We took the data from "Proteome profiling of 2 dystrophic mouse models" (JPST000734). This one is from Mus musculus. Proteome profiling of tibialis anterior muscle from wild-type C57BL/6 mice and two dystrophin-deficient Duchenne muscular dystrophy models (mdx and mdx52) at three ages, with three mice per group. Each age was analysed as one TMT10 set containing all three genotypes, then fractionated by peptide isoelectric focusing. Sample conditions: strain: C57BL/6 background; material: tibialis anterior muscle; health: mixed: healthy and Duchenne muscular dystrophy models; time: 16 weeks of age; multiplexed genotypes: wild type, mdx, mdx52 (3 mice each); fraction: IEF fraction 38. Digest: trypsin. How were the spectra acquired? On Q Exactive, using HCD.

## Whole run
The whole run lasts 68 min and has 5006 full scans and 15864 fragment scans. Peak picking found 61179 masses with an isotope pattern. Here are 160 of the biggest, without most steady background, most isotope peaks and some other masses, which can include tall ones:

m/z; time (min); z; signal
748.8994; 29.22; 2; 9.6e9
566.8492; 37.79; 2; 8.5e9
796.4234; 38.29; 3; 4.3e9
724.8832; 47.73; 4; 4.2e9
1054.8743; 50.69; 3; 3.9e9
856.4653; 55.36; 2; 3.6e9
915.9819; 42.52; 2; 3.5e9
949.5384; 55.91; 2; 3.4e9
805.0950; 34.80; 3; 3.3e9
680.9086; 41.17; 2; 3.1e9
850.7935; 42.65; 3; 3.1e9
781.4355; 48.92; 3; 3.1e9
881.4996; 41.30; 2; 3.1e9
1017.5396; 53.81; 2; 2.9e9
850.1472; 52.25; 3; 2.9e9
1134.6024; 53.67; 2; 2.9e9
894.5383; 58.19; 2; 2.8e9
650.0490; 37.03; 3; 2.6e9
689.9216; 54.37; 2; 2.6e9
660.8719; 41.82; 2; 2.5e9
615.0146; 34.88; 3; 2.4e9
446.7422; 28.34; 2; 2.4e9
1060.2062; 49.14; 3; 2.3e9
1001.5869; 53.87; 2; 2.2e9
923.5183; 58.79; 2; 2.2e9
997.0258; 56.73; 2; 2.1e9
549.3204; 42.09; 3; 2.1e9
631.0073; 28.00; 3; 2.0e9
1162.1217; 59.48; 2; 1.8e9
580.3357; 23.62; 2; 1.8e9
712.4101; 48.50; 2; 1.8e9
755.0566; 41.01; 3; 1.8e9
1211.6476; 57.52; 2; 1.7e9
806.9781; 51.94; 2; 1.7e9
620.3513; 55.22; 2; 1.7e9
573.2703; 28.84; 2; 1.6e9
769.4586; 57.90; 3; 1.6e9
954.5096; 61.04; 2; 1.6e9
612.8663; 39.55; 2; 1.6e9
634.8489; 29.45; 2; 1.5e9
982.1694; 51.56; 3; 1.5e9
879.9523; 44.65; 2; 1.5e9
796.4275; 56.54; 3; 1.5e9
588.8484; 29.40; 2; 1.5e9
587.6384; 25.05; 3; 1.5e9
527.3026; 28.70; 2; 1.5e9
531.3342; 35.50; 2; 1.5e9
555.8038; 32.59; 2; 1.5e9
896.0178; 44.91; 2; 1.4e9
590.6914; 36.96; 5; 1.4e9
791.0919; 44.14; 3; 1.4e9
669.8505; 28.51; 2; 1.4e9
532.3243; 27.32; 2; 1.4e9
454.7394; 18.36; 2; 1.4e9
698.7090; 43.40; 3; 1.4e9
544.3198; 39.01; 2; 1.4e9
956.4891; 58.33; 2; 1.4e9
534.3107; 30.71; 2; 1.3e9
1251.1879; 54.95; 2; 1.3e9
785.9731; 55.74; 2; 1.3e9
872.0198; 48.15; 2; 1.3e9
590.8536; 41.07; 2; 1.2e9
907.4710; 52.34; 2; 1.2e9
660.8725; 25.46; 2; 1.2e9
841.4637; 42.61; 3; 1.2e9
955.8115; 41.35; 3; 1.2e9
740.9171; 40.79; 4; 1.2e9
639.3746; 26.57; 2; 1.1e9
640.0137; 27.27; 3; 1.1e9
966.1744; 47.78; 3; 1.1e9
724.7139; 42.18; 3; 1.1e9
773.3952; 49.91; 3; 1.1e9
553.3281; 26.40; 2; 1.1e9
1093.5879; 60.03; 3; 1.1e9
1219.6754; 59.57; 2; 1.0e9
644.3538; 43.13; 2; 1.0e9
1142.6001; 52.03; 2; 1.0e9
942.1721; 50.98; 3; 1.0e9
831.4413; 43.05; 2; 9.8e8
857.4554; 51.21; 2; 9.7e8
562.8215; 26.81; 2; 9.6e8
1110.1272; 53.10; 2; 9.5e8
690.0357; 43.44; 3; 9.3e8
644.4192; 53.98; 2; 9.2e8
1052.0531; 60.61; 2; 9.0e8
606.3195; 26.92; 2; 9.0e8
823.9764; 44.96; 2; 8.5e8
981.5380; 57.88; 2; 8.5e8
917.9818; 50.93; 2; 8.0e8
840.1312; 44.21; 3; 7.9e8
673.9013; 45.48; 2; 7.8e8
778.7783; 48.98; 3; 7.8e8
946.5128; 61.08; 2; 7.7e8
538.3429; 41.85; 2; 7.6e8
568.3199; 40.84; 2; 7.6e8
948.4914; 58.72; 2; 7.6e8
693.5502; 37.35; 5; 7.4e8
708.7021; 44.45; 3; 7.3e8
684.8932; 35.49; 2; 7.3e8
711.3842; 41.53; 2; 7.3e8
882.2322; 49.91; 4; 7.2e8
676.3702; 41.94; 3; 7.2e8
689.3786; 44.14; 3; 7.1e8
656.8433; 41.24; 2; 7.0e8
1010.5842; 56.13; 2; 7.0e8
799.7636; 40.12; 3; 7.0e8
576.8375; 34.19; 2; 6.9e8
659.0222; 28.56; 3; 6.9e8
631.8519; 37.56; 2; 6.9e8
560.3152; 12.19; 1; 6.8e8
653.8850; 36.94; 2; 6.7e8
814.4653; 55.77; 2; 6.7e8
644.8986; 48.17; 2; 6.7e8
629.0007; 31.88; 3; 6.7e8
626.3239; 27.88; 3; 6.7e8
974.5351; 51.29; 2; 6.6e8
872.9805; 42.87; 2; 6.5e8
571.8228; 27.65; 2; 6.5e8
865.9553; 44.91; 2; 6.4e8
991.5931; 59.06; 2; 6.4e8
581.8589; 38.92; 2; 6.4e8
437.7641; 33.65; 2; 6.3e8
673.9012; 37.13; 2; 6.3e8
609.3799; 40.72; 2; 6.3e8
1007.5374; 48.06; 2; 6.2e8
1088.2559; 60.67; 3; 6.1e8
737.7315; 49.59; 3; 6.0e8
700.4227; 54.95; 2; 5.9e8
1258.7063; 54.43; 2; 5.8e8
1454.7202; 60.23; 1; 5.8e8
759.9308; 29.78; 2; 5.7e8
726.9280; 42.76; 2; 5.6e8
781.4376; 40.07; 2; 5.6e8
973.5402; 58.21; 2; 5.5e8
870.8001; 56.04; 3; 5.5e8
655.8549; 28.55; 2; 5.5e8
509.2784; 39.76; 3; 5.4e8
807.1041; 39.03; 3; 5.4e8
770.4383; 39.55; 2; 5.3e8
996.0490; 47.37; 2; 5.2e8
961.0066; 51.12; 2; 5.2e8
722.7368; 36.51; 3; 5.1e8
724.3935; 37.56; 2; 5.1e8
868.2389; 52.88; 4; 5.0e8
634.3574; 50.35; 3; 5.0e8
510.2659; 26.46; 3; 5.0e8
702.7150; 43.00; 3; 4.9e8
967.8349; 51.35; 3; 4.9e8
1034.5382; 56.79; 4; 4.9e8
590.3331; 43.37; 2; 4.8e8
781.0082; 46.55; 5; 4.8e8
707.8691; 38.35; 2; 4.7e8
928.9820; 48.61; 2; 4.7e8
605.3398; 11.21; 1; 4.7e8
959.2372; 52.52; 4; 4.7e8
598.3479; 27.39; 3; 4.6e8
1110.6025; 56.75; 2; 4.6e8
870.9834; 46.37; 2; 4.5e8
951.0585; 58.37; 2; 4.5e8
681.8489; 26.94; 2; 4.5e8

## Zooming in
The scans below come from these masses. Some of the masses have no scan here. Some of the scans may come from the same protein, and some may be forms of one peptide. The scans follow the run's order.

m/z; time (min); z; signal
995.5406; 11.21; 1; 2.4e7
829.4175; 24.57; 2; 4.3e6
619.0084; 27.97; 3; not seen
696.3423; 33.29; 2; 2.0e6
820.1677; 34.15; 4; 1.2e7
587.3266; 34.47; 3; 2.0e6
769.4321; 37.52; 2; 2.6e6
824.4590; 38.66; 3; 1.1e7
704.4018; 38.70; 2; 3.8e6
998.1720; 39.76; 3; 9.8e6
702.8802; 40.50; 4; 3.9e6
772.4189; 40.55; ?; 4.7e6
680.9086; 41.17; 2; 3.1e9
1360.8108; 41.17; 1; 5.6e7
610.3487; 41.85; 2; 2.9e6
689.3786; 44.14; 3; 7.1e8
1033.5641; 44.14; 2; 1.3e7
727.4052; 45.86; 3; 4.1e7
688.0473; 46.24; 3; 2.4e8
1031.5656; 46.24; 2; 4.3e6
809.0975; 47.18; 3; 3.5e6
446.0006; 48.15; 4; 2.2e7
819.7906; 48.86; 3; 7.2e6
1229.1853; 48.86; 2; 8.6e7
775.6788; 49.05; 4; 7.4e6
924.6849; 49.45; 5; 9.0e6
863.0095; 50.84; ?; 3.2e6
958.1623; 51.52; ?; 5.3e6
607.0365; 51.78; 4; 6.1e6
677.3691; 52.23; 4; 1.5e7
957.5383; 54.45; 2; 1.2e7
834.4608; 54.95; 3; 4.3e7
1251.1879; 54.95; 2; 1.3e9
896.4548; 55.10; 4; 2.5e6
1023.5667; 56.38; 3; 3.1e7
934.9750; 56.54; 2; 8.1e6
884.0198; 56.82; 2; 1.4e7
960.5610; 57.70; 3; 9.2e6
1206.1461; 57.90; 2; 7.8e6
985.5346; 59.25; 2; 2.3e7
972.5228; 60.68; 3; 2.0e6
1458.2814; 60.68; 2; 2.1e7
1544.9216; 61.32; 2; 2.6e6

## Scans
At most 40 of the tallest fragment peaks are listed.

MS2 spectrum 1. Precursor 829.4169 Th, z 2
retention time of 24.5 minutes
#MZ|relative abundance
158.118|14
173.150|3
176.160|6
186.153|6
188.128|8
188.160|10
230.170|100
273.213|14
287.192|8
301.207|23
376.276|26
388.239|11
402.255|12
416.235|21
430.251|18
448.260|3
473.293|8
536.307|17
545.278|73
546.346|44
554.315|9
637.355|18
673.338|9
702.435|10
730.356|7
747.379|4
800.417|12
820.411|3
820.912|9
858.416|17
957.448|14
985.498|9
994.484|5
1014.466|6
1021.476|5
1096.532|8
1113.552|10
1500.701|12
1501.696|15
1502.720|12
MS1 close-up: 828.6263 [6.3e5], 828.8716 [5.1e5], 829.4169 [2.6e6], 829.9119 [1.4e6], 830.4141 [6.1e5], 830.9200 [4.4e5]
Best candidate: [+229.1629]-AEDQGQYTC[+57.0215]K[+229.1629] 99%
Source protein: Titin (Ttn, A2ASS6)
Interpreted peaks: intact tag at 230.170, a1 at 273.213, b1 at 301.207, y1 at 376.276, a2 at 402.255, b2 at 430.251, y2 at 536.307, b3 at 545.278, y3 at 637.355, b4 at 673.338, b5 at 730.356, y4 at 800.417, p-H2O++ at 820.411, p-NH3++ at 820.912, b6 at 858.416, y6 at 985.498, b7 at 1021.476, y7-NH3 at 1096.532, y7 at 1113.552

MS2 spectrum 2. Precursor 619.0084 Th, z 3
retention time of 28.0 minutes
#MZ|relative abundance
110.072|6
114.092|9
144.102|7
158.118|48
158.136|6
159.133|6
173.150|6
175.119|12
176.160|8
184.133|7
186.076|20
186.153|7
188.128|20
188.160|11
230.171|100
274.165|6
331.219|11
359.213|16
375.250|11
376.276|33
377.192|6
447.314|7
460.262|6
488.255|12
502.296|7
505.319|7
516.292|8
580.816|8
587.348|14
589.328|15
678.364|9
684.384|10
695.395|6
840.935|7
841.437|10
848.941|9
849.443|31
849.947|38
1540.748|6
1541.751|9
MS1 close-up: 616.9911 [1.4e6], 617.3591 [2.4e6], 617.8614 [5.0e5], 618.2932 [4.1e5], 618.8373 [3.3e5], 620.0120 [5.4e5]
Best candidate: [+229.1629]-EEGK[+229.1629]EEW[+3.9949]EK[+229.1629] 90%
Source protein: Titin (Ttn, A2ASS6)
Interpreted peaks: intact tag at 230.171, a1 at 331.219, b1 at 359.213, y1 at 376.276, a2 at 460.262, b2 at 488.255, y2 at 505.319, b5++ at 516.292, b6++ at 580.816, y3-NH3 at 678.364, y7++ at 684.384, y3 at 695.395

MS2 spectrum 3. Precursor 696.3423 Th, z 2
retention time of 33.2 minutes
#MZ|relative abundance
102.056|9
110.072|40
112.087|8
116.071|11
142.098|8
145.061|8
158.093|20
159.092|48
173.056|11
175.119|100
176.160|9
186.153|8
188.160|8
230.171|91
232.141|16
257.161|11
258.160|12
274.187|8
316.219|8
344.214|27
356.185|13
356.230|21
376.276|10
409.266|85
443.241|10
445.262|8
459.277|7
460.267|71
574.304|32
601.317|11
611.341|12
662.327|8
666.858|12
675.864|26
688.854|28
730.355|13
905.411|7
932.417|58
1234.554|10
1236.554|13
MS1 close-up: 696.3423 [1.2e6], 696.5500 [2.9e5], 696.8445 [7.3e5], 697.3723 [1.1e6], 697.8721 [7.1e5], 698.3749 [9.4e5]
Best candidate: [+229.1629]-NE[+14.0157]GGESDWVR 90%
Source protein: Titin (Ttn, A2ASS6)
Interpreted peaks: immonium E at 102.056, immonium R-NH3 at 112.087, y1-NH3 at 158.093, immonium W at 159.092, y1 at 175.119, intact tag at 230.171, y2-NH3 at 257.161, y2 at 274.187, a1 at 316.219, b1 at 344.214, y3-NH3 at 443.241, a2 at 459.277, y3 at 460.267, b4 at 601.317, y5 at 662.327, b5 at 730.355, y8 at 905.411, b7 at 932.417

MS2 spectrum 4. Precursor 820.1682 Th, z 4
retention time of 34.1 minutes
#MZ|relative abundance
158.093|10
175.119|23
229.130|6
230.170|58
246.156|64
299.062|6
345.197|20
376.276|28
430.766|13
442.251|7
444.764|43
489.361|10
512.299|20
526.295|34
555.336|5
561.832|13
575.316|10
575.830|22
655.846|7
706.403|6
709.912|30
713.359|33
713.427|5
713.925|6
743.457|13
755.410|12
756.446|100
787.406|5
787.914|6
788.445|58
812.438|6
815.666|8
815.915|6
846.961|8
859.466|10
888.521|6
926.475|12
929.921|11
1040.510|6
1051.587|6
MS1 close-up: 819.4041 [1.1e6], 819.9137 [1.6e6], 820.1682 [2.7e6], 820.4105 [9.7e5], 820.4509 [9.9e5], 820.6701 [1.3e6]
Best candidate: [+229.1629]-DK[+229.1629]GEYVC[+57.0215]DC[+57.0215]GTDTTK[+229.1629]ANVTVEAR selected as M+1 99%
Source protein: Titin (Ttn, A2ASS6)
Interpreted peaks: y1-NH3 at 158.093, y1 at 175.119, y2-NH3 at 229.130, intact tag at 230.170, y2 at 246.156, b1 at 345.197, b4++ at 444.764, b5++ at 526.295, y5 at 575.316, b6++ at 575.830, b7++ at 655.846, y11++ at 709.912, b8++ at 713.359, p-NH3++++ at 815.666, p-NH3++++ 13C at 815.915, y8 at 859.466, b4 at 888.521, y15++ at 926.475, b12++ at 929.921, b5 at 1051.587

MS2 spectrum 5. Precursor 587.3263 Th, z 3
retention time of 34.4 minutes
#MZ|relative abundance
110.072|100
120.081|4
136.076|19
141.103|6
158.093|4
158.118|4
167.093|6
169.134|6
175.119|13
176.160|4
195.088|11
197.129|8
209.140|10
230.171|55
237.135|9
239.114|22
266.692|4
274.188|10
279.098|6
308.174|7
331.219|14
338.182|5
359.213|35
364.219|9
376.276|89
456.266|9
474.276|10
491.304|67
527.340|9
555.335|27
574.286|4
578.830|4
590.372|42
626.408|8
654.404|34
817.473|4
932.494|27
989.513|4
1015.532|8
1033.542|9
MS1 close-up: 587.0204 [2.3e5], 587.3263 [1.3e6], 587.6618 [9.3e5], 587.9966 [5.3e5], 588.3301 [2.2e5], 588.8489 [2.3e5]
Best candidate: [+229.1629]-EPVVYDTHVN[+0.9840]K[+229.1629] 99%
Source protein: Titin (Ttn, A2ASS6)
Interpreted peaks: immonium H at 110.072, immonium Y at 136.076, int(PV-CO) at 169.134, int(PV) at 197.129, int(HV-CO) at 209.140, intact tag at 230.171, int(HV) at 237.135, int(TH) at 239.114, int(YD) at 279.098, a1 at 331.219, int(THV) at 338.182, b1 at 359.213, y4++ at 364.219, y1 at 376.276, b2 at 456.266, y2-NH3 at 474.276, y2 at 491.304, a3 at 527.340, b3 at 555.335, int(PVVYD) at 574.286, y3 at 590.372, a4 at 626.408, b4 at 654.404, b5 at 817.473, b6 at 932.494, b7-H2O at 1015.532, b7 at 1033.542

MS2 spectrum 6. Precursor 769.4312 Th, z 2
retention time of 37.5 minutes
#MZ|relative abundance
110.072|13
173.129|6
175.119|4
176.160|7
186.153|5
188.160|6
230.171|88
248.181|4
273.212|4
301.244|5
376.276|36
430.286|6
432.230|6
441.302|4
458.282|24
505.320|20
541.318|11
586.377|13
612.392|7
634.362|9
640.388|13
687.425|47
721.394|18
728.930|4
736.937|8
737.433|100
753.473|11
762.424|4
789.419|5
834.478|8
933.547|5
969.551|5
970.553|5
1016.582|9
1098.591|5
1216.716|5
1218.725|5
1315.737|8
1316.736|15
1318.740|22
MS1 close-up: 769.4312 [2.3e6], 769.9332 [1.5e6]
Best candidate: [+229.1629]-K[+100.0160]M[+15.9949]VISEEK[+229.1629] 90%
Source protein: Titin (Ttn, A2ASS6)
Interpreted peaks: intact tag at 230.171, y1 at 376.276, a1 at 430.286, b1 at 458.282, y2 at 505.320, b2-CH4SO at 541.318, y3 at 634.362, b3-CH4SO at 640.388, y4 at 721.394, p-CH4SO++ at 737.433, b4-CH4SO at 753.473, y5 at 834.478, y6 at 933.547, b6-CH4SO at 969.551, b6-CH4SO 13C at 970.553, y7-CH4SO at 1016.582, b7-CH4SO at 1098.591

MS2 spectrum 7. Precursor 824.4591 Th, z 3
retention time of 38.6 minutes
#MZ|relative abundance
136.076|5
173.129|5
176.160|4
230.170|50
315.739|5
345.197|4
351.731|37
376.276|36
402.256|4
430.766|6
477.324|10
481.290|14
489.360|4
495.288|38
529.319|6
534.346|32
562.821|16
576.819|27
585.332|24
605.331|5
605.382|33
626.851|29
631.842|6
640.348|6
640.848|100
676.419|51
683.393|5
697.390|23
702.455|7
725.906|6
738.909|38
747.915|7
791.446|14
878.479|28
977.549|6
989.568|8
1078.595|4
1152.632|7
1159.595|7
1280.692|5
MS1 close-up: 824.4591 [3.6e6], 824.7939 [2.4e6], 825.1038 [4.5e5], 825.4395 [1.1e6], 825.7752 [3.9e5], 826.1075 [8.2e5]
Best candidate: [+229.1629]-K[+229.1629]DTGEYQLTVSN[+0.9840]AAGTK[+229.1629] 99%
Source protein: Titin (Ttn, A2ASS6)
Interpreted peaks: immonium Y at 136.076, intact tag at 230.170, b2++ at 351.731, y1 at 376.276, b3++ at 402.256, b4++ at 430.766, y2 at 477.324, b5++ at 495.288, y3 at 534.346, b6++ at 576.819, y4 at 605.382, b7-H2O++ at 631.842, b7++ at 640.848, y5 at 676.419, b8++ at 697.390, b2 at 702.455, b9-H2O++ at 738.909, b9++ at 747.915, y6 at 791.446, y7 at 878.479, y8 at 977.549, b5 at 989.568, y9 at 1078.595, b6 at 1152.632, b7 at 1280.692

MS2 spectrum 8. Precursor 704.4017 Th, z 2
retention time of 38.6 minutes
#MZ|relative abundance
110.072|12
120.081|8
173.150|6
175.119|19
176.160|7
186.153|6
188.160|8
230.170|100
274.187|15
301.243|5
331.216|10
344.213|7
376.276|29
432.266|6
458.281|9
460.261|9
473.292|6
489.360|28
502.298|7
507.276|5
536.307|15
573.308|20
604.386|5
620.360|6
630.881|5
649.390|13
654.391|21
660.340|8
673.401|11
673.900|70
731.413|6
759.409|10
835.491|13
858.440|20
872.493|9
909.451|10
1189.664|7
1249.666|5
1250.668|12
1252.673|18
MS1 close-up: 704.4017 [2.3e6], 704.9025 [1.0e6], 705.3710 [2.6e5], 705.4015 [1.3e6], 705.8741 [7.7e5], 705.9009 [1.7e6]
Best candidate: [+229.1629]-K[+100.0160]DSVLC[+57.0215]K[+229.1629] 90%
Source protein: Titin (Ttn, A2ASS6)
Interpreted peaks: intact tag at 230.170, y1 at 376.276, b1 at 458.281, y2 at 536.307, b2 at 573.308, y3 at 649.390, b3 at 660.340, a4 at 731.413, b4 at 759.409, y5 at 835.491, b5 at 872.493

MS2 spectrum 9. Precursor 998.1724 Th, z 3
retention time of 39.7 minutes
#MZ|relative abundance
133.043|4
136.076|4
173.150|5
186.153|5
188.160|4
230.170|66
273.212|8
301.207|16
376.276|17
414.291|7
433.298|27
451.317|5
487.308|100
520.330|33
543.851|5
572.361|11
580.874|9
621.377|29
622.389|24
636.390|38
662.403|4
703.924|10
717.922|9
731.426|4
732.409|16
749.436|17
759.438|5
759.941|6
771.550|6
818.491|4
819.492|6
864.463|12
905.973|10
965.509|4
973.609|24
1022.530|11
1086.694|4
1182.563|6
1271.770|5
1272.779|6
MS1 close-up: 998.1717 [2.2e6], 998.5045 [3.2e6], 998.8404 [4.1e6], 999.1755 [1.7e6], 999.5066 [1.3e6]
Best candidate: [+229.1629]-ALK[+229.1629]SDIGQYTC[+57.0215]DC[+57.0215]GTDQTSGK[+229.1629] 99%
Source protein: Titin (Ttn, A2ASS6)
Interpreted peaks: immonium C(cam) at 133.043, immonium Y at 136.076, intact tag at 230.170, a1 at 273.212, b1 at 301.207, y1 at 376.276, b2 at 414.291, y2 at 433.298, b5++ at 487.308, y3 at 520.330, b6++ at 543.851, b7++ at 572.361, y4 at 621.377, b8++ at 636.390, b9++ at 717.922, y5-H2O at 731.426, y5-NH3 at 732.409, y5 at 749.436, b10-H2O++ at 759.438, b10-H2O++ 13C at 759.941, b3 at 771.550, y6 at 864.463, b12++ at 905.973, y7 at 965.509, b5 at 973.609, y8 at 1022.530, b6 at 1086.694, y9 at 1182.563, b8 at 1271.770, b8 13C at 1272.779

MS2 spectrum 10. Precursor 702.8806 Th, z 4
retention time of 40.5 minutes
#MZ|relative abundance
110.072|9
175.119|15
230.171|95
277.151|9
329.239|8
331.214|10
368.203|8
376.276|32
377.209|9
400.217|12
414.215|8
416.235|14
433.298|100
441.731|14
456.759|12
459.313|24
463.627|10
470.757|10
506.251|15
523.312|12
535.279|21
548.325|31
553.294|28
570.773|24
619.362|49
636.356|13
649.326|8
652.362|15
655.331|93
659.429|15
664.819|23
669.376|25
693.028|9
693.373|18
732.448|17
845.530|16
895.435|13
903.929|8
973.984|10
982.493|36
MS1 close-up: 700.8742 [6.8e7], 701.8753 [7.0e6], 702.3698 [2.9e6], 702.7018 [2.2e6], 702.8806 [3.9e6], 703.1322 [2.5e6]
Best candidate: [+229.1629]-RDD[-18.0106]QTLESGDK[+229.1629]YDIIADGK[+229.1629] 40%; or [+229.1629]-RD[-18.0106]DQTLESGDK[+229.1629]YDIIADGK[+229.1629] 40%; or [+229.1629]-RDDQT[-18.0106]LESGDK[+229.1629]YDIIADGK[+229.1629] 5%
The doubt is over which residue is modified.
Source protein: Titin (Ttn, A2ASS6)
Interpreted peaks, taking the likeliest candidate: intact tag at 230.171, y1 at 376.276, b5++ at 414.215, y2 at 433.298, b6++ at 470.757, b7++ at 535.279, y3 at 548.325, y4 at 619.362, int(DK[+229.1629]Y) at 636.356, b13+++ at 655.331, b10++ at 664.819, b14+++ at 693.028, int(GDK[+229.1629]Y) at 693.373, y5 at 732.448, y6 at 845.530, b13-NH3++ at 973.984, b13++ at 982.493

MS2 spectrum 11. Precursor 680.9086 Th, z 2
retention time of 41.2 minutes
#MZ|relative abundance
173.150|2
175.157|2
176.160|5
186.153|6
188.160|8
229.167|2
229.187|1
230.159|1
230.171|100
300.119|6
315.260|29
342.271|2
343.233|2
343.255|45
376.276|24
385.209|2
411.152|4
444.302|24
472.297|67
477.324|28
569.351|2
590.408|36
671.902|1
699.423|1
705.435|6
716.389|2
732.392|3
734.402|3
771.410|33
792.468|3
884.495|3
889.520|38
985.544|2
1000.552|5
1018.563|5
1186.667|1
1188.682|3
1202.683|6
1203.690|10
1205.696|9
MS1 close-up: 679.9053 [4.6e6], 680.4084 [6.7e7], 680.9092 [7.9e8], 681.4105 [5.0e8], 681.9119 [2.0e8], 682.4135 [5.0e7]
Best candidate: [+229.1629]-LEPSDITK[+229.1629] 99%
Source protein: Titin (Ttn, A2ASS6)
Interpreted peaks: intact tag at 230.171, int(PSD) at 300.119, a1 at 315.260, b1 at 343.255, y1 at 376.276, a2 at 444.302, b2 at 472.297, y2 at 477.324, b3 at 569.351, y3 at 590.408, p-H2O++ at 671.902, y4 at 705.435, b5 at 771.410, y5 at 792.468, b6 at 884.495, y6 at 889.520, b7 at 985.544, y7-H2O at 1000.552, y7 at 1018.563

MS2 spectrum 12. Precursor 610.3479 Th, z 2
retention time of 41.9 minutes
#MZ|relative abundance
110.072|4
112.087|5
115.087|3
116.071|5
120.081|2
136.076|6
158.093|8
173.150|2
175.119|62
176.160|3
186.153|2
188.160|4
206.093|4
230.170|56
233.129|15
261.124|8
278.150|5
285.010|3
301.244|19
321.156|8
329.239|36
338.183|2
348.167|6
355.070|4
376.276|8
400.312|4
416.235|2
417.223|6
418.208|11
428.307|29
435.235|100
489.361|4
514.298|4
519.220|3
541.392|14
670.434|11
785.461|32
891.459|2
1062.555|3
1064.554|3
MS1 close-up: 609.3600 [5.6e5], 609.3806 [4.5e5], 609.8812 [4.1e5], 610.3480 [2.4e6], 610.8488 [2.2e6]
Best candidate: [+229.1629]-VVIQ[+0.9840]DPYR 99%
Source protein: Titin (Ttn, A2ASS6)
Interpreted peaks: immonium R-NH3 at 112.087, immonium Y at 136.076, y1-NH3 at 158.093, y1 at 175.119, intact tag at 230.170, int(PY-CO) at 233.129, int(PY) at 261.124, a1 at 301.244, y2-NH3 at 321.156, b1 at 329.239, y2 at 338.183, a2 at 400.312, y3-H2O at 417.223, y3-NH3 at 418.208, b2 at 428.307, y3 at 435.235, b3 at 541.392, b4 at 670.434, b5 at 785.461, y7 at 891.459

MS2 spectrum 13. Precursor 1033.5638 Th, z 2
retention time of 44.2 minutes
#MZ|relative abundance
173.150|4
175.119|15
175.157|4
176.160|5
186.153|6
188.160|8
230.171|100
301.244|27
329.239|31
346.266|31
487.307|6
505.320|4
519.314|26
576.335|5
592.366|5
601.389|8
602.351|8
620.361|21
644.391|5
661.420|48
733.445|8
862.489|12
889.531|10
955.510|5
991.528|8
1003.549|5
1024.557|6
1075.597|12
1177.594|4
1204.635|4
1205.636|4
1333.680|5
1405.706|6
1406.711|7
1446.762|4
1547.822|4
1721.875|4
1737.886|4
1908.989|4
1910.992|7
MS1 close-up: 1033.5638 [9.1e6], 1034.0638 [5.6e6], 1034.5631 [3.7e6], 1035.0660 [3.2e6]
Best candidate: [+229.1629]-VW[+3.9949]TIEEGELDK[+229.1629]ER 90%
Source protein: Titin (Ttn, A2ASS6)
Interpreted peaks: y1 at 175.119, intact tag at 230.171, a1 at 301.244, b1 at 329.239, int(K[+229.1629]E) at 487.307, b2 at 519.314, a3 at 592.366, b3-H2O at 602.351, b3 at 620.361, y3-NH3 at 644.391, y3 at 661.420, b4 at 733.445, b5 at 862.489, y5 at 889.531, b6 at 991.528, p-H2O++ at 1024.557, y7 at 1075.597, b8 at 1177.594, y8 at 1204.635, y8 13C at 1205.636, y9 at 1333.680, b10 at 1405.706, b10 13C at 1406.711, y10 at 1446.762, y11 at 1547.822, y12 at 1737.886

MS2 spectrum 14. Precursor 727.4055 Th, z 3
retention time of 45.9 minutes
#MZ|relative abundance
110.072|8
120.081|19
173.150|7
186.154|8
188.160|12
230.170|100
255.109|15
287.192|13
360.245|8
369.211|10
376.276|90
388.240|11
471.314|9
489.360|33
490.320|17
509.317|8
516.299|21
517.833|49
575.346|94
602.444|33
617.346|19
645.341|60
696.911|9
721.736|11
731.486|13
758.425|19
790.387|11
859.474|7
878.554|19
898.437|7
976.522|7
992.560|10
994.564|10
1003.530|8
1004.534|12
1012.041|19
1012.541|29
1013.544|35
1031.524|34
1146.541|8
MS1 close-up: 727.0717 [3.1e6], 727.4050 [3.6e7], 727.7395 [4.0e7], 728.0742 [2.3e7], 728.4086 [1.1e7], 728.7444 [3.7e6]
Best candidate: [+229.1629]-GTQEITGDDRFELIK[+229.1629] 99%
Source protein: Titin (Ttn, A2ASS6)
Interpreted peaks: immonium F at 120.081, intact tag at 230.170, b1 at 287.192, a2 at 360.245, y1 at 376.276, b2 at 388.240, y2 at 489.360, y6-NH3++ at 509.317, b3 at 516.299, y6++ at 517.833, y7++ at 575.346, y3 at 602.444, a4 at 617.346, b4 at 645.341, p-NH3+++ at 721.736, y4 at 731.486, b5 at 758.425, b6 at 859.474, y5 at 878.554, a8 at 1003.530, b8 at 1031.524, b9 at 1146.541

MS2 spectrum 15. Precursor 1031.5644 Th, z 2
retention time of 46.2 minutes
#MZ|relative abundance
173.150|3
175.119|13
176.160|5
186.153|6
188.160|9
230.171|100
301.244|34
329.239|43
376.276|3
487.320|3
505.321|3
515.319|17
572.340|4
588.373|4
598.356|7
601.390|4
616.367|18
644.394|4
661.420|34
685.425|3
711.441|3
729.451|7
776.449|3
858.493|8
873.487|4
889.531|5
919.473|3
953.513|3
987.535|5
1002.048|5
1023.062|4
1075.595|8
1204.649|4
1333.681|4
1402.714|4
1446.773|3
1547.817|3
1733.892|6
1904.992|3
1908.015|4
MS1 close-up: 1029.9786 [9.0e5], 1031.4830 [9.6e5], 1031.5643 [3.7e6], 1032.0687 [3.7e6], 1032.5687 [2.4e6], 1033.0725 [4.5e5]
Compared with scan 13, this peptide measures about 4.00 Da lighter. Recurring here: scan 13's y1, y3, y5, y7, y8, y9, y10 and y11. Shifted by that mass: that scan's b2 to 515.319, b3 to 616.367, b4 to 729.451, b5 to 858.493, b6 to 987.535.
Best candidate: [+229.1629]-VWTIEEGELDK[+229.1629]ER 99%
Source protein: Titin (Ttn, A2ASS6)
Interpreted peaks: y1 at 175.119, intact tag at 230.171, a1 at 301.244, b1 at 329.239, a2 at 487.320, b2 at 515.319, a3 at 588.373, b3-H2O at 598.356, b3 at 616.367, y3-NH3 at 644.394, y3 at 661.420, b4-H2O at 711.441, b4 at 729.451, y4 at 776.449, b5 at 858.493, y5 at 889.531, b6 at 987.535, p-NH3++ at 1023.062, y7 at 1075.595, y8 at 1204.649, y9 at 1333.681, y10 at 1446.773, y11 at 1547.817, y12 at 1733.892

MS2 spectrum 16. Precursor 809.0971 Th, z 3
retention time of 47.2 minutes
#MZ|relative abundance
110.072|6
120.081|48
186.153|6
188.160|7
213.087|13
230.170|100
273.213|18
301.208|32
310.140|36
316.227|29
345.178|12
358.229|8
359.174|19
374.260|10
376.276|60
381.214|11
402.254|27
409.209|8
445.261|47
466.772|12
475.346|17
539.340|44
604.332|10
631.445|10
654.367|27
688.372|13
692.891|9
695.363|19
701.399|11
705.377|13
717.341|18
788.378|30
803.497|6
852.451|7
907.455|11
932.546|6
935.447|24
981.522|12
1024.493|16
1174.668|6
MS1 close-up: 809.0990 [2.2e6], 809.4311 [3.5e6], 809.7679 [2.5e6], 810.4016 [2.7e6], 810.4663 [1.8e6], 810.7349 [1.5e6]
Best candidate: [+229.1629]-ATW[+15.9949]TFGDQVLEEGDRVK[+229.1629] 75%
Source protein: Titin (Ttn, A2ASS6), if the peptide is right
Interpreted peaks: immonium F at 120.081, intact tag at 230.170, a1 at 273.213, b1 at 301.208, y3++ at 316.227, a2 at 374.260, y1 at 376.276, b2 at 402.254, y6++ at 466.772, y2 at 475.346, b3 at 604.332, y3 at 631.445, y10-NH3++ at 692.891, y10++ at 701.399, b4 at 705.377, y5 at 803.497, b5 at 852.451, y6 at 932.546, b7 at 1024.493, y8 at 1174.668

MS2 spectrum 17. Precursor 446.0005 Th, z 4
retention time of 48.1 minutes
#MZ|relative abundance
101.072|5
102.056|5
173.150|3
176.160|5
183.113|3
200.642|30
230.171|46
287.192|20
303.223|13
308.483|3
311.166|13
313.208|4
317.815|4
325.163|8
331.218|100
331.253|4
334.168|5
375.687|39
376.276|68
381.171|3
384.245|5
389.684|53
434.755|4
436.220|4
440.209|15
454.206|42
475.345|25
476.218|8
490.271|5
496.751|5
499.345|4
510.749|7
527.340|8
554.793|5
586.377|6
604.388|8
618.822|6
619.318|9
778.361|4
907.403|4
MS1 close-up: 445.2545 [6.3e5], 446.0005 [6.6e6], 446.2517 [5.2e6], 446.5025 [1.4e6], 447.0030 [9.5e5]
Best candidate: [+229.1629]-TPVQEEIIEVK[+229.1629] with a calcium ion in place of two protons (+37.947 Da) (unlocalised) 90%
Source protein: Titin (Ttn, A2ASS6)
Interpreted peaks: immonium Q at 101.072, immonium E at 102.056, intact tag at 230.171, a1 at 303.223, b1 at 331.218, y1 at 376.276, y2 at 475.345, a3 at 499.345, b3 at 527.340, y7-H2O++ at 554.793, y3-H2O at 586.377, y3 at 604.388, y8-H2O++ at 618.822, y8-NH3++ at 619.318

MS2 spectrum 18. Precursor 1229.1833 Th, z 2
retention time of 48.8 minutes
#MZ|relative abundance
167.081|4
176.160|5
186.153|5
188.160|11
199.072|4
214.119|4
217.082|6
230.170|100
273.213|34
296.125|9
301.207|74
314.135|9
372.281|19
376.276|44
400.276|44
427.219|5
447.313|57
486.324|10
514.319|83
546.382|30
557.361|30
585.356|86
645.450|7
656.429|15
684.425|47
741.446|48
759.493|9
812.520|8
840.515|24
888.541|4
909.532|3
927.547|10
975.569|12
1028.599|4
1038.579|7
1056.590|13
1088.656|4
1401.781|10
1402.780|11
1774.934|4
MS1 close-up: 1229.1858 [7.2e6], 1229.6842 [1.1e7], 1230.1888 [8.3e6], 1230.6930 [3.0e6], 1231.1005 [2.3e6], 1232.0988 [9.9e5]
Best candidate: [+229.1629]-AVNAVGVSEPSEISENVVAK[+229.1629] 99%
Source protein: Titin (Ttn, A2ASS6)
Interpreted peaks: int(SE-H2O) at 199.072, int(VN) at 214.119, int(SE) at 217.082, intact tag at 230.170, a1 at 273.213, int(SEP-H2O) at 296.125, b1 at 301.207, int(SEP) at 314.135, a2 at 372.281, y1 at 376.276, b2 at 400.276, int(PSEI) at 427.219, y2 at 447.313, a3 at 486.324, b3 at 514.319, y3 at 546.382, a4 at 557.361, b4 at 585.356, y4 at 645.450, a5 at 656.429, b5 at 684.425, b6 at 741.446, y5 at 759.493, a7 at 812.520, b7 at 840.515, y6 at 888.541, b8-H2O at 909.532, b8 at 927.547, y7 at 975.569, a9 at 1028.599, b9-H2O at 1038.579, b9 at 1056.590, y8 at 1088.656, y11 at 1401.781, y11 13C at 1402.780

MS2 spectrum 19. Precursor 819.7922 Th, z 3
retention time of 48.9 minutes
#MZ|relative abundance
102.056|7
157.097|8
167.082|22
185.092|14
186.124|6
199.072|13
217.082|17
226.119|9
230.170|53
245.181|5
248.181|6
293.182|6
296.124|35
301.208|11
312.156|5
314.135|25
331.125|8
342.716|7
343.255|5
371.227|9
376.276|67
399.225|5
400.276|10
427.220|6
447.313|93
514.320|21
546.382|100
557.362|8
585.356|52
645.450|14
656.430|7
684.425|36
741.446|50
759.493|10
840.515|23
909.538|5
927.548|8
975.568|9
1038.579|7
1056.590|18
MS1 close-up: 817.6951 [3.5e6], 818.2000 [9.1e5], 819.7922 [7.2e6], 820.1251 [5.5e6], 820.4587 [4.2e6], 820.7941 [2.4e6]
Same neutral mass as scan 18, in a different charge state and at about the same time. Recurring here: that scan's b8, b9, y1, y2, y3, y4, y5 and y7.
Best candidate: [+229.1629]-AVNAVGVSEPSEISENVVAK[+229.1629] 99%
Source protein: Titin (Ttn, A2ASS6)
Interpreted peaks: immonium E at 102.056, int(VG) at 157.097, int(PS-H2O) at 167.082, int(PS) at 185.092, int(SE-H2O) at 199.072, int(SE) at 217.082, intact tag at 230.170, int(SEP-H2O) at 296.124, b1 at 301.208, int(SEP) at 314.135, int(SEN) at 331.125, y1 at 376.276, b2 at 400.276, int(PSEI) at 427.220, y2 at 447.313, b3 at 514.320, y3 at 546.382, a4 at 557.362, b4 at 585.356, y4 at 645.450, a5 at 656.430, b5 at 684.425, b6 at 741.446, y5 at 759.493, b7 at 840.515, b8-H2O at 909.538, b8 at 927.548, y7 at 975.568, b9-H2O at 1038.579, b9 at 1056.590

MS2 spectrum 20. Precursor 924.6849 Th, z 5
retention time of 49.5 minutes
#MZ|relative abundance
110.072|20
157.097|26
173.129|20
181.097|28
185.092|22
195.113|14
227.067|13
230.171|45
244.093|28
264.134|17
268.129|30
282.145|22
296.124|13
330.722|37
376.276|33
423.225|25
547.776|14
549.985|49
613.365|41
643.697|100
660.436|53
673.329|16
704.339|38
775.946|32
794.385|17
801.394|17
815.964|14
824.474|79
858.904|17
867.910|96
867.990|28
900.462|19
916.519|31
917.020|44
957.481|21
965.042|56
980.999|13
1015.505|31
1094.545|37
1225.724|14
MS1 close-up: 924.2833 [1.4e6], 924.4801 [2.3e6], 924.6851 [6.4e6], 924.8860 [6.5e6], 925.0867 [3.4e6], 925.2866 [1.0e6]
Best candidate: [+229.1629]-AENEAGVGHPSEPTEILSIEDPTSPPSPPLDLHVTDAGRK[+229.1629] selected as M+1 90%
Source protein: Titin (Ttn, A2ASS6)
Interpreted peaks: immonium H at 110.072, int(GV) at 157.097, int(PS) at 185.092, int(PP) at 195.113, intact tag at 230.171, int(EN) at 244.093, int(SPP-H2O) at 264.134, int(SPP) at 282.145, y4++ at 330.722, y1 at 376.276, int(PPLD) at 423.225, b9++ at 547.776, y13+++ at 549.985, y9++ at 613.365, y16+++ at 643.697, y4 at 660.436, b12++ at 704.339, y12++ at 775.946, b14-H2O++ at 794.385, b6 at 801.394, y13-NH3++ at 815.964, y13++ at 824.474, b15-H2O++ at 858.904, b15++ at 867.910, y14++ at 867.990, b7 at 900.462, y15++ at 916.519, y15++ 13C at 917.020, b8 at 957.481, y16++ at 965.042, b17++ at 980.999, b18-H2O++ at 1015.505, b9 at 1094.545, y9 at 1225.724

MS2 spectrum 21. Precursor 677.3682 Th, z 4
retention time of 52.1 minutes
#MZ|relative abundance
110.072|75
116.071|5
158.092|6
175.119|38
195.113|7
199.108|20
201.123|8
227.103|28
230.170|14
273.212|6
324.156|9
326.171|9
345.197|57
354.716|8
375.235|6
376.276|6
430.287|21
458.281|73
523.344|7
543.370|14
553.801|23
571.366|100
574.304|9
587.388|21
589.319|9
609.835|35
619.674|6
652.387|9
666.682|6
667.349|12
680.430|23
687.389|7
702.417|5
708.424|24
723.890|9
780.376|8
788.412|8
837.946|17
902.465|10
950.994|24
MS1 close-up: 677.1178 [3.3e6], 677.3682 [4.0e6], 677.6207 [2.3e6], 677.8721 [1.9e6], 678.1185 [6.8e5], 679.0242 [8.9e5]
Best candidate: [+229.1629]-DILHPPEVELDVTC[+57.0215]RDVITVR selected as M+1 99%
Source protein: Titin (Ttn, A2ASS6)
Interpreted peaks: immonium H at 110.072, y1-NH3 at 158.092, y1 at 175.119, int(PP) at 195.113, int(PE-CO) at 199.108, int(VT) at 201.123, int(PE) at 227.103, intact tag at 230.170, int(PPE) at 324.156, int(PEV) at 326.171, b1 at 345.197, b4++ at 354.716, y3 at 375.235, a2 at 430.287, b2 at 458.281, a3 at 543.370, b3 at 571.366, y5 at 587.388, y10++ at 609.835, y17+++ at 666.682, y11++ at 667.349, a4 at 680.430, y6 at 702.417, b4 at 708.424, y12++ at 723.890, y13++ at 788.412, y14++ at 837.946, y15++ at 902.465, y16++ at 950.994

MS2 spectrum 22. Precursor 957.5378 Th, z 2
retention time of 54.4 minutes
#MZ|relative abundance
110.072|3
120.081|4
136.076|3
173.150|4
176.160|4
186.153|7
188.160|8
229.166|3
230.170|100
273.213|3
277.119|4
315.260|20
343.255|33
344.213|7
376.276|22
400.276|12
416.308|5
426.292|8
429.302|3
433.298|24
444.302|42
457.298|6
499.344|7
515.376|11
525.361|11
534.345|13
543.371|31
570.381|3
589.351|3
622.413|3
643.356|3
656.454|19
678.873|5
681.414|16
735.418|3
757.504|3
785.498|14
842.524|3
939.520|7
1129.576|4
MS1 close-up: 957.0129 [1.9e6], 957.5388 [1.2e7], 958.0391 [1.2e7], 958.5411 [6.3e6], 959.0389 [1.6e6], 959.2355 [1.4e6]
Best candidate: [+229.1629]-LTVLEGDP[+15.9949]YFTGK[+229.1629] 75%
Source protein: Titin (Ttn, A2ASS6), if the peptide is right
Interpreted peaks: immonium F at 120.081, immonium Y at 136.076, intact tag at 230.170, int(P[+15.9949]Y) at 277.119, a1 at 315.260, b1 at 343.255, y1 at 376.276, a2 at 416.308, b2-H2O at 426.292, y2 at 433.298, b2 at 444.302, a3 at 515.376, b3-H2O at 525.361, y3 at 534.345, b3 at 543.371, b4 at 656.454, y4 at 681.414, a5 at 757.504, b5 at 785.498, b6 at 842.524, y8 at 1129.576

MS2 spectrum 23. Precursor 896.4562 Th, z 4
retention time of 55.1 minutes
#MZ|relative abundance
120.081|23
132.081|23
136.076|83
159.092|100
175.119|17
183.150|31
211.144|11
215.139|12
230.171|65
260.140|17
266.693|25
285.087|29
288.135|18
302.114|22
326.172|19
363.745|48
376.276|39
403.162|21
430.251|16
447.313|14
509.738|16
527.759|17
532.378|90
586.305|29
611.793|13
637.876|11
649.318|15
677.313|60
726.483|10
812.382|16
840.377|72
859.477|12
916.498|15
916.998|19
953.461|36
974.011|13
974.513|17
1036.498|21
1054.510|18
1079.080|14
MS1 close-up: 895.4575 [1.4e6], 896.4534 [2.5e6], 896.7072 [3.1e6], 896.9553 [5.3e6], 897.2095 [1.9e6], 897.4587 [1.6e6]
Best candidate: [+229.1629]-AESC[+57.0215]YLTWDAPLDNGGSEITHYIIDK[+229.1629]R 90%
Source protein: Titin (Ttn, A2ASS6)
Interpreted peaks: immonium Y at 136.076, immonium W at 159.092, y1 at 175.119, int(PL-CO) at 183.150, int(PL) at 211.144, int(LT) at 215.139, intact tag at 230.171, int(TW-CO) at 260.140, y2++ at 266.693, int(TW) at 288.135, int(WD) at 302.114, int(PLD) at 326.172, int(TWD) at 403.162, b2 at 430.251, y2 at 532.378, y8++ at 637.876, a4 at 649.318, b4 at 677.313, a5 at 812.382, b5 at 840.377, y13++ at 859.477, y14++ at 916.498, y14++ 13C at 916.998, b6 at 953.461, y15++ at 974.011, y15++ 13C at 974.513, b7-H2O at 1036.498, b7 at 1054.510, y17++ at 1079.080

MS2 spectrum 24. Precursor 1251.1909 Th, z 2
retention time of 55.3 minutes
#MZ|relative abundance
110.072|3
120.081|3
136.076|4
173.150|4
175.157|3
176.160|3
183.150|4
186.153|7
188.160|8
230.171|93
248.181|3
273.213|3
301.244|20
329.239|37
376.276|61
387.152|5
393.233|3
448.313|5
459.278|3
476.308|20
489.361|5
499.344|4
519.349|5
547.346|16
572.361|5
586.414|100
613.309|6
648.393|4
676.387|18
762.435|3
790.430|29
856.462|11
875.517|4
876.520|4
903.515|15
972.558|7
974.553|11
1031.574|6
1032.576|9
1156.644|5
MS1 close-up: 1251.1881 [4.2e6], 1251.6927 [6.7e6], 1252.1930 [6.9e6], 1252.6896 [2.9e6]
Best candidate: [+229.1629]-VFAENLAGLSNPSPSSDPIK[+229.1629] 99%
Source protein: Titin (Ttn, A2ASS6)
Interpreted peaks: immonium F at 120.081, intact tag at 230.171, a1 at 301.244, b1 at 329.239, y1 at 376.276, int(PSSD) at 387.152, a2 at 448.313, b2 at 476.308, y2 at 489.361, a3 at 519.349, b3 at 547.346, y3 at 586.414, a4 at 648.393, b4 at 676.387, a5 at 762.435, b5 at 790.430, a6 at 875.517, a6 13C at 876.520, b6 at 903.515, y7 at 972.558, b7 at 974.553, b8 at 1031.574, y9 at 1156.644

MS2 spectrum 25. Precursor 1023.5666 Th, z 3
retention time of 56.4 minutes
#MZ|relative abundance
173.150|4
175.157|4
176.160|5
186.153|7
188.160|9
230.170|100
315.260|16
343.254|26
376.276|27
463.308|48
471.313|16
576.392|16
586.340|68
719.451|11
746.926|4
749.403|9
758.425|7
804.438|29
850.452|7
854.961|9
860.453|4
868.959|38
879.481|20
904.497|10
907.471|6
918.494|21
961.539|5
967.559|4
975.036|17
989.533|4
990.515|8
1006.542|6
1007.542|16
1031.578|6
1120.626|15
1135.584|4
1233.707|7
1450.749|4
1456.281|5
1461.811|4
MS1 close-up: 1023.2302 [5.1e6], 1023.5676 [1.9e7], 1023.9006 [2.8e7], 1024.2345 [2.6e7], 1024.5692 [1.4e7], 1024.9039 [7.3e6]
Best candidate: [+229.1629]-LQDYTGVEK[+229.1629]DEVILQC[+57.0215]E[+14.0157]ISK[+229.1629] 90%
Source protein: Titin (Ttn, A2ASS6)
Interpreted peaks: intact tag at 230.170, a1 at 315.260, b1 at 343.254, y1 at 376.276, y2 at 463.308, b2 at 471.313, y3 at 576.392, b3 at 586.340, y4 at 719.451, b9++ at 746.926, b4 at 749.403, b10++ at 804.438, b5 at 850.452, b11-NH3++ at 860.453, b11++ at 868.959, y5 at 879.481, b6 at 907.471, b12++ at 918.494, y12++ at 967.559, b13++ at 975.036, y6-NH3 at 990.515, b7 at 1006.542, y6 at 1007.542, b14++ at 1031.578, y7 at 1120.626, b8 at 1135.584, y8 at 1233.707, y10 at 1461.811

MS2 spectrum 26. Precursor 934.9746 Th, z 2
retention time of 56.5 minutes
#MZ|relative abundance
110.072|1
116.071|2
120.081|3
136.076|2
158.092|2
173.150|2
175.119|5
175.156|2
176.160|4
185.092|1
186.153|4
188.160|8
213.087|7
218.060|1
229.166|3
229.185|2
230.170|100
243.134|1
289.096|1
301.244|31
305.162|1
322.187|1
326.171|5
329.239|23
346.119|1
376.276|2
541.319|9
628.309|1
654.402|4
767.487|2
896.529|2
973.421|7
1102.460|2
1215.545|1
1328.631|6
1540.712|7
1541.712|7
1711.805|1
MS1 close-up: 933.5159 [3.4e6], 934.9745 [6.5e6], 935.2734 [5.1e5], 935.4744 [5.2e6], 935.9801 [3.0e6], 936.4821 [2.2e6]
Best candidate: [+229.1629]-VPDLLEGC[+57.0215]QYE[+14.0157]FR 90%
Source protein: Titin (Ttn, A2ASS6)
Interpreted peaks: immonium F at 120.081, immonium Y at 136.076, y1-NH3 at 158.092, y1 at 175.119, int(PD-CO) at 185.092, int(PD) at 213.087, int(GC[+57.0215]) at 218.060, intact tag at 230.170, int(LE) at 243.134, int(C[+57.0215]Q) at 289.096, a1 at 301.244, y2-NH3 at 305.162, y2 at 322.187, int(PDL) at 326.171, b1 at 329.239, int(GC[+57.0215]Q) at 346.119, b3 at 541.319, y4 at 628.309, b4 at 654.402, b5 at 767.487, b6 at 896.529, y7 at 973.421, y8 at 1102.460, y9 at 1215.545, y10 at 1328.631, y12 at 1540.712, y12 13C at 1541.712

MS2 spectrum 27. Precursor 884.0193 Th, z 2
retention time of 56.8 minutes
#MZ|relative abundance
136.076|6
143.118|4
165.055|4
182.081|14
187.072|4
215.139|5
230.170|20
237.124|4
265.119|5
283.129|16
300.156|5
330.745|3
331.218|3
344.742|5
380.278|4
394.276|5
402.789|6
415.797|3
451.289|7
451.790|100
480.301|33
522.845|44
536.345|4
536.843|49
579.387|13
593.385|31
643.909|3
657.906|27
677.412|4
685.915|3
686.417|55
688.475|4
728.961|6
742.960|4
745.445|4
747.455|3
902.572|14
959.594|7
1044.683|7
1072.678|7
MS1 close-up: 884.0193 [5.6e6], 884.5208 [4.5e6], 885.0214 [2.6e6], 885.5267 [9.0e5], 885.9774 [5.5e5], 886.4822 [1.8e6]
Best candidate: [+229.1629]-TK[+229.1629]VDGLLEGLTY 99%
Source protein: Titin (Ttn, A2ASS6)
Interpreted peaks: immonium Y at 136.076, y1 at 182.081, int(EG) at 187.072, int(LT) at 215.139, intact tag at 230.170, y2-H2O at 265.119, y2 at 283.129, int(LEG) at 300.156, b1 at 331.218, b6++ at 536.843, b7++ at 593.385, b8++ at 657.906, b9-H2O++ at 677.412, b9++ at 686.417, b2 at 688.475, b10++ at 742.960, b4 at 902.572, b5 at 959.594, a6 at 1044.683, b6 at 1072.678

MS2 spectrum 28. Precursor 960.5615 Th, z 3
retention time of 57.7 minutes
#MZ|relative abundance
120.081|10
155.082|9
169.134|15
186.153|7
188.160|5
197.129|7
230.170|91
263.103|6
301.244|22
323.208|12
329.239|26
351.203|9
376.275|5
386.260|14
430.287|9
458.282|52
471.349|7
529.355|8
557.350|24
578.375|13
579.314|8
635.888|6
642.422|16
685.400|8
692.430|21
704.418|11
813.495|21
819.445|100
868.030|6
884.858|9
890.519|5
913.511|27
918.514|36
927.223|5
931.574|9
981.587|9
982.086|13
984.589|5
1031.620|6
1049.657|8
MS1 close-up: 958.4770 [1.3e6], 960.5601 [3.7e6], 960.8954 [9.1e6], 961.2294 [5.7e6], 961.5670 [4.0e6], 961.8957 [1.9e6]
Best candidate: [+229.1629]-VEVFDVPGPVLDLK[+100.0160]PVVTNRK[+229.1629] 35%
Source protein: Titin (Ttn, A2ASS6), if the peptide is right
Interpreted peaks: immonium F at 120.081, int(PG) at 155.082, int(VP-CO) at 169.134, int(VP) at 197.129, intact tag at 230.170, int(FD) at 263.103, a1 at 301.244, b1 at 329.239, int(VPGP) at 351.203, y1 at 376.275, a2 at 430.287, b2 at 458.282, a3 at 529.355, b3 at 557.350, int(PGPVLD) at 579.314, y8++ at 635.888, y9++ at 692.430, b4 at 704.418, b5 at 819.445, a6 at 890.519, b6 at 918.514, y15++ at 981.587, y15++ 13C at 982.086

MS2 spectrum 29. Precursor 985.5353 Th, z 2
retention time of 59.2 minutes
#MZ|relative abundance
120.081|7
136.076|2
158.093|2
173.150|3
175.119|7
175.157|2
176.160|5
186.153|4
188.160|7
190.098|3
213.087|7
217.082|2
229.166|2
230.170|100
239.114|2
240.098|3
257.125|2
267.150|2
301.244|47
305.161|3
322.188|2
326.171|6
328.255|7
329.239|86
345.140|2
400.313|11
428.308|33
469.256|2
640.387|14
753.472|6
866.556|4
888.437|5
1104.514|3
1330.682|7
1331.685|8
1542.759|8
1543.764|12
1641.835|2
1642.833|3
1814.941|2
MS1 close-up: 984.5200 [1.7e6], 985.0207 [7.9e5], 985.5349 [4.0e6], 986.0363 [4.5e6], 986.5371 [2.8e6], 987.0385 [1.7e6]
Best candidate: [+229.1629]-VVPDLISEQQYFFR 99%
Source protein: Titin (Ttn, A2ASS6)
Interpreted peaks: immonium F at 120.081, immonium Y at 136.076, y1-NH3 at 158.093, y1 at 175.119, int(PD) at 213.087, int(SE) at 217.082, intact tag at 230.170, int(QQ) at 257.125, a1 at 301.244, y2-NH3 at 305.161, y2 at 322.188, int(PDL) at 326.171, b1 at 329.239, int(SEQ) at 345.140, a2 at 400.313, b2 at 428.308, y3 at 469.256, b4 at 640.387, b5 at 753.472, b6 at 866.556, y6 at 888.437, y8 at 1104.514, y10 at 1330.682, y10 13C at 1331.685, y12 at 1542.759, y12 13C at 1543.764, y13 at 1641.835, y13 13C at 1642.833

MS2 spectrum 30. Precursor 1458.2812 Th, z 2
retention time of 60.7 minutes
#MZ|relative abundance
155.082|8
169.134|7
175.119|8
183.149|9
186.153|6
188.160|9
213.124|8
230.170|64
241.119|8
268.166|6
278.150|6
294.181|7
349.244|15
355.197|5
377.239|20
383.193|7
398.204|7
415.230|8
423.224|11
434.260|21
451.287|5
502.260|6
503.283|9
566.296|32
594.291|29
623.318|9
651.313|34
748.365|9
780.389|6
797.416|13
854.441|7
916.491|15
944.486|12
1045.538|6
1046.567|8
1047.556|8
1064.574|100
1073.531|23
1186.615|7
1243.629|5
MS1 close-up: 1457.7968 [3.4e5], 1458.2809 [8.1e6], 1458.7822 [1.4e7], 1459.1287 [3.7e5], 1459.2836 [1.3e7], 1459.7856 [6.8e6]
Best candidate: [+229.1629]-FGC[+57.0215]GPPVEIGPILAVDPLGPPTSPE[+14.0157]R 90%
Source protein: Titin (Ttn, A2ASS6)
Interpreted peaks: int(GP) at 155.082, y1 at 175.119, int(PE[+14.0157]-CO) at 213.124, intact tag at 230.170, int(PE[+14.0157]) at 241.119, int(IGP) at 268.166, int(PPV) at 294.181, a1 at 349.244, b1 at 377.239, int(AVDP) at 383.193, y3-NH3 at 398.204, y3 at 415.230, int(PPVE) at 423.224, b2 at 434.260, y4 at 502.260, a3 at 566.296, b3 at 594.291, a4 at 623.318, b4 at 651.313, b5 at 748.365, y7-NH3 at 780.389, y7 at 797.416, y8 at 854.441, a7 at 916.491, b7 at 944.486, a8 at 1045.538, y10-H2O at 1046.567, y10-NH3 at 1047.556, y10 at 1064.574, b8 at 1073.531, b9 at 1186.615, b10 at 1243.629

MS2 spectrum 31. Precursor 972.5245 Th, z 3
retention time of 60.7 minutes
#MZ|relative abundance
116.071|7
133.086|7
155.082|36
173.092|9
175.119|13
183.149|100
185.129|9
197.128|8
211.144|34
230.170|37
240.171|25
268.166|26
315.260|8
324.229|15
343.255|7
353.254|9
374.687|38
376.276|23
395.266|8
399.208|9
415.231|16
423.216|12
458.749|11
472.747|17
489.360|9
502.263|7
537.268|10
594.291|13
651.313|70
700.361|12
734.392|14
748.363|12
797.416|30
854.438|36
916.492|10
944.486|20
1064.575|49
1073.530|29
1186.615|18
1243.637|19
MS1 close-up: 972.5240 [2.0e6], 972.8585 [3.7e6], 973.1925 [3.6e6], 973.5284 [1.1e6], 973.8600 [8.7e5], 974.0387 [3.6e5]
Same neutral mass as scan 30, at another charge and at about the same time. Recurring here: scan 30's b9, b10, y1, y3, y4, y7, y8 and y10.
Best candidate: [+229.1629]-FGC[+57.0215]GPPVEIGPILAVDPLGPPTSPE[+14.0157]R 90%
Source protein: Titin (Ttn, A2ASS6)
Interpreted peaks: int(GP) at 155.082, y1 at 175.119, int(PI-CO) at 183.149, int(LA) at 185.129, int(PV) at 197.128, int(PI) at 211.144, intact tag at 230.170, int(IGP) at 268.166, int(PIL) at 324.229, int(PILA) at 395.266, y7++ at 399.208, y3 at 415.231, y4 at 502.263, b3 at 594.291, b4 at 651.313, y6 at 700.361, b5 at 748.363, y7 at 797.416, y8 at 854.438, a7 at 916.492, b7 at 944.486, y10 at 1064.575, b8 at 1073.530, b9 at 1186.615, b10 at 1243.637

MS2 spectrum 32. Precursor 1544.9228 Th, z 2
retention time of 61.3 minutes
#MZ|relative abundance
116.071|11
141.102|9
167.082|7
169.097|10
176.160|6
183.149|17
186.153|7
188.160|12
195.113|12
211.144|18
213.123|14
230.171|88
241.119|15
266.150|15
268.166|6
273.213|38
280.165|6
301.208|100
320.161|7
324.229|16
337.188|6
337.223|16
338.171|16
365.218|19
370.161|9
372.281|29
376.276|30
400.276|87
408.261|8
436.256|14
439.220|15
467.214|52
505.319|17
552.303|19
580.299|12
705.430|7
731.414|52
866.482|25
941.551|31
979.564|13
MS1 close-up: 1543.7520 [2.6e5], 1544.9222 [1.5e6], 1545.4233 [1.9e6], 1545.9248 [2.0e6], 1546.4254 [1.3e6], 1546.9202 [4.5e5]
Best candidate: [+229.1629]-AVPPE[+14.0157]EIPPAVAPSIPLLLPLPEEK[+229.1629] 20%; or [+229.1629]-AVPPEE[+14.0157]IPPAVAPSIPLLLPLPEEK[+229.1629] 20%
The doubt is over which residue is modified.
Source protein: Titin (Ttn, A2ASS6), if the peptide is right
Interpreted peaks, taking the likeliest candidate: int(PA-CO) at 141.102, int(PA) at 169.097, int(IP-CO) at 183.149, int(PP) at 195.113, int(IP) at 211.144, int(PE[+14.0157]-CO) at 213.123, intact tag at 230.171, int(PE[+14.0157]) at 241.119, int(PPA) at 266.150, int(PAV) at 268.166, a1 at 273.213, b1 at 301.208, int(PPE[+14.0157]-H2O) at 320.161, int(IPL) at 324.229, int(PPE[+14.0157]) at 338.171, int(PPAV) at 365.218, int(PE[+14.0157]E) at 370.161, a2 at 372.281, y1 at 376.276, b2 at 400.276, int(PPAVA) at 436.256, int(PPE[+14.0157]E) at 467.214, y2 at 505.319, int(PPE[+14.0157]EI) at 580.299, y4 at 731.414, b6 at 866.482, y6 at 941.551, b7 at 979.564

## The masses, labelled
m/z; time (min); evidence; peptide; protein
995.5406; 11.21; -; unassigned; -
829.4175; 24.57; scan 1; [+229.1629]-AEDQGQYTC[+57.0215]K[+229.1629]; Ttn
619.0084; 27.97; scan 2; [+229.1629]-EEGK[+229.1629]EEW[+3.9949]EK[+229.1629]; Ttn
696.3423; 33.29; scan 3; [+229.1629]-NE[+14.0157]GGESDWVR; Ttn
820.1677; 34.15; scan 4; [+229.1629]-DK[+229.1629]GEYVC[+57.0215]DC[+57.0215]GTDTTK[+229.1629]ANVTVEAR selected as M+1; Ttn
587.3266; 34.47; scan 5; [+229.1629]-EPVVYDTHVN[+0.9840]K[+229.1629]; Ttn
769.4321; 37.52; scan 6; [+229.1629]-K[+100.0160]M[+15.9949]VISEEK[+229.1629]; Ttn
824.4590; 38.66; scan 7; [+229.1629]-K[+229.1629]DTGEYQLTVSN[+0.9840]AAGTK[+229.1629]; Ttn
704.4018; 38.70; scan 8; [+229.1629]-K[+100.0160]DSVLC[+57.0215]K[+229.1629]; Ttn
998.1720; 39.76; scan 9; [+229.1629]-ALK[+229.1629]SDIGQYTC[+57.0215]DC[+57.0215]GTDQTSGK[+229.1629]; Ttn
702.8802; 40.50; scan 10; [+229.1629]-RDD[-18.0106]QTLESGDK[+229.1629]YDIIADGK[+229.1629] (site uncertain); Ttn
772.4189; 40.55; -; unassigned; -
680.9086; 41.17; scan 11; [+229.1629]-LEPSDITK[+229.1629]; Ttn
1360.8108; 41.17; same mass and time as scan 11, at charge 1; [+229.1629]-LEPSDITK[+229.1629]; Ttn
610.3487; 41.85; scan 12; [+229.1629]-VVIQ[+0.9840]DPYR; Ttn
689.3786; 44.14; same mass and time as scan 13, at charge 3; [+229.1629]-VW[+3.9949]TIEEGELDK[+229.1629]ER; Ttn
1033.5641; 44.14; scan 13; [+229.1629]-VW[+3.9949]TIEEGELDK[+229.1629]ER; Ttn
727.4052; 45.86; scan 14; [+229.1629]-GTQEITGDDRFELIK[+229.1629]; Ttn
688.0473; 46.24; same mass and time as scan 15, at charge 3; [+229.1629]-VWTIEEGELDK[+229.1629]ER; Ttn
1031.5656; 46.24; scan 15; [+229.1629]-VWTIEEGELDK[+229.1629]ER; Ttn
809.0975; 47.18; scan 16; [+229.1629]-ATW[+15.9949]TFGDQVLEEGDRVK[+229.1629] (uncertain); Ttn, if the peptide is right
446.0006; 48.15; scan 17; [+229.1629]-TPVQEEIIEVK[+229.1629] plus a calcium ion in place of two protons (+37.947 Da), site not determined; Ttn
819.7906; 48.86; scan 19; [+229.1629]-AVNAVGVSEPSEISENVVAK[+229.1629]; Ttn
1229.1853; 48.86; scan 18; [+229.1629]-AVNAVGVSEPSEISENVVAK[+229.1629]; Ttn
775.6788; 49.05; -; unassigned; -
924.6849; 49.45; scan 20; [+229.1629]-AENEAGVGHPSEPTEILSIEDPTSPPSPPLDLHVTDAGRK[+229.1629] selected as M+1; Ttn
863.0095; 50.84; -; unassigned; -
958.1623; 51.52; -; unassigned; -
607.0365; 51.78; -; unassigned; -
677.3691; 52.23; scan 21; [+229.1629]-DILHPPEVELDVTC[+57.0215]RDVITVR selected as M+1; Ttn
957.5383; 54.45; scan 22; [+229.1629]-LTVLEGDP[+15.9949]YFTGK[+229.1629] (uncertain); Ttn, if the peptide is right
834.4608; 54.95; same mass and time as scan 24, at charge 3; [+229.1629]-VFAENLAGLSNPSPSSDPIK[+229.1629]; Ttn
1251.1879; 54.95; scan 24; [+229.1629]-VFAENLAGLSNPSPSSDPIK[+229.1629]; Ttn
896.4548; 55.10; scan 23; [+229.1629]-AESC[+57.0215]YLTWDAPLDNGGSEITHYIIDK[+229.1629]R; Ttn
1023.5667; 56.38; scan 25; [+229.1629]-LQDYTGVEK[+229.1629]DEVILQC[+57.0215]E[+14.0157]ISK[+229.1629]; Ttn
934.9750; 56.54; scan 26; [+229.1629]-VPDLLEGC[+57.0215]QYE[+14.0157]FR; Ttn
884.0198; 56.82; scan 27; [+229.1629]-TK[+229.1629]VDGLLEGLTY; Ttn
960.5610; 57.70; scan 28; [+229.1629]-VEVFDVPGPVLDLK[+100.0160]PVVTNRK[+229.1629] (only a guess); Ttn, if the peptide is right
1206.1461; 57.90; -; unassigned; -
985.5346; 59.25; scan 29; [+229.1629]-VVPDLISEQQYFFR; Ttn
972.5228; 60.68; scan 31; [+229.1629]-FGC[+57.0215]GPPVEIGPILAVDPLGPPTSPE[+14.0157]R; Ttn
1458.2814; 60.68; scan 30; [+229.1629]-FGC[+57.0215]GPPVEIGPILAVDPLGPPTSPE[+14.0157]R; Ttn
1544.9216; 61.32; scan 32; [+229.1629]-AVPPE[+14.0157]EIPPAVAPSIPLLLPLPEEK[+229.1629] (only a guess); Ttn, if the peptide is right

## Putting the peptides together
- Scans 1, 2, 3, 4, 5, 6, 7, 8, 9, 10, 11, 12, 13, 14, 15, 17, 18, 19, 20, 21, 23, 24, 25, 26, 27, 29, 30 and 31: 25 peptides of Titin (Ttn, A2ASS6). These scans cover residues 9696-9705, 10107-10117, 10125-10132, 13516-13538, 13664-13678, 13813-13832, 13868-13888, 14375-14393, 15678-15685, 16049-16088, 16151-16170, 16604-16610, 16750-16761, 16926-16938, 17064-17089, 17300-17326, 17379-17386, 17760-17773, 17951-17961, 18250-18258, 18862-18874, 19365-19381, 19566-19585, 19690-19710 and 19968-19977 of its 35213 residues. Scans 16, 22, 28 and 32 may belong here too.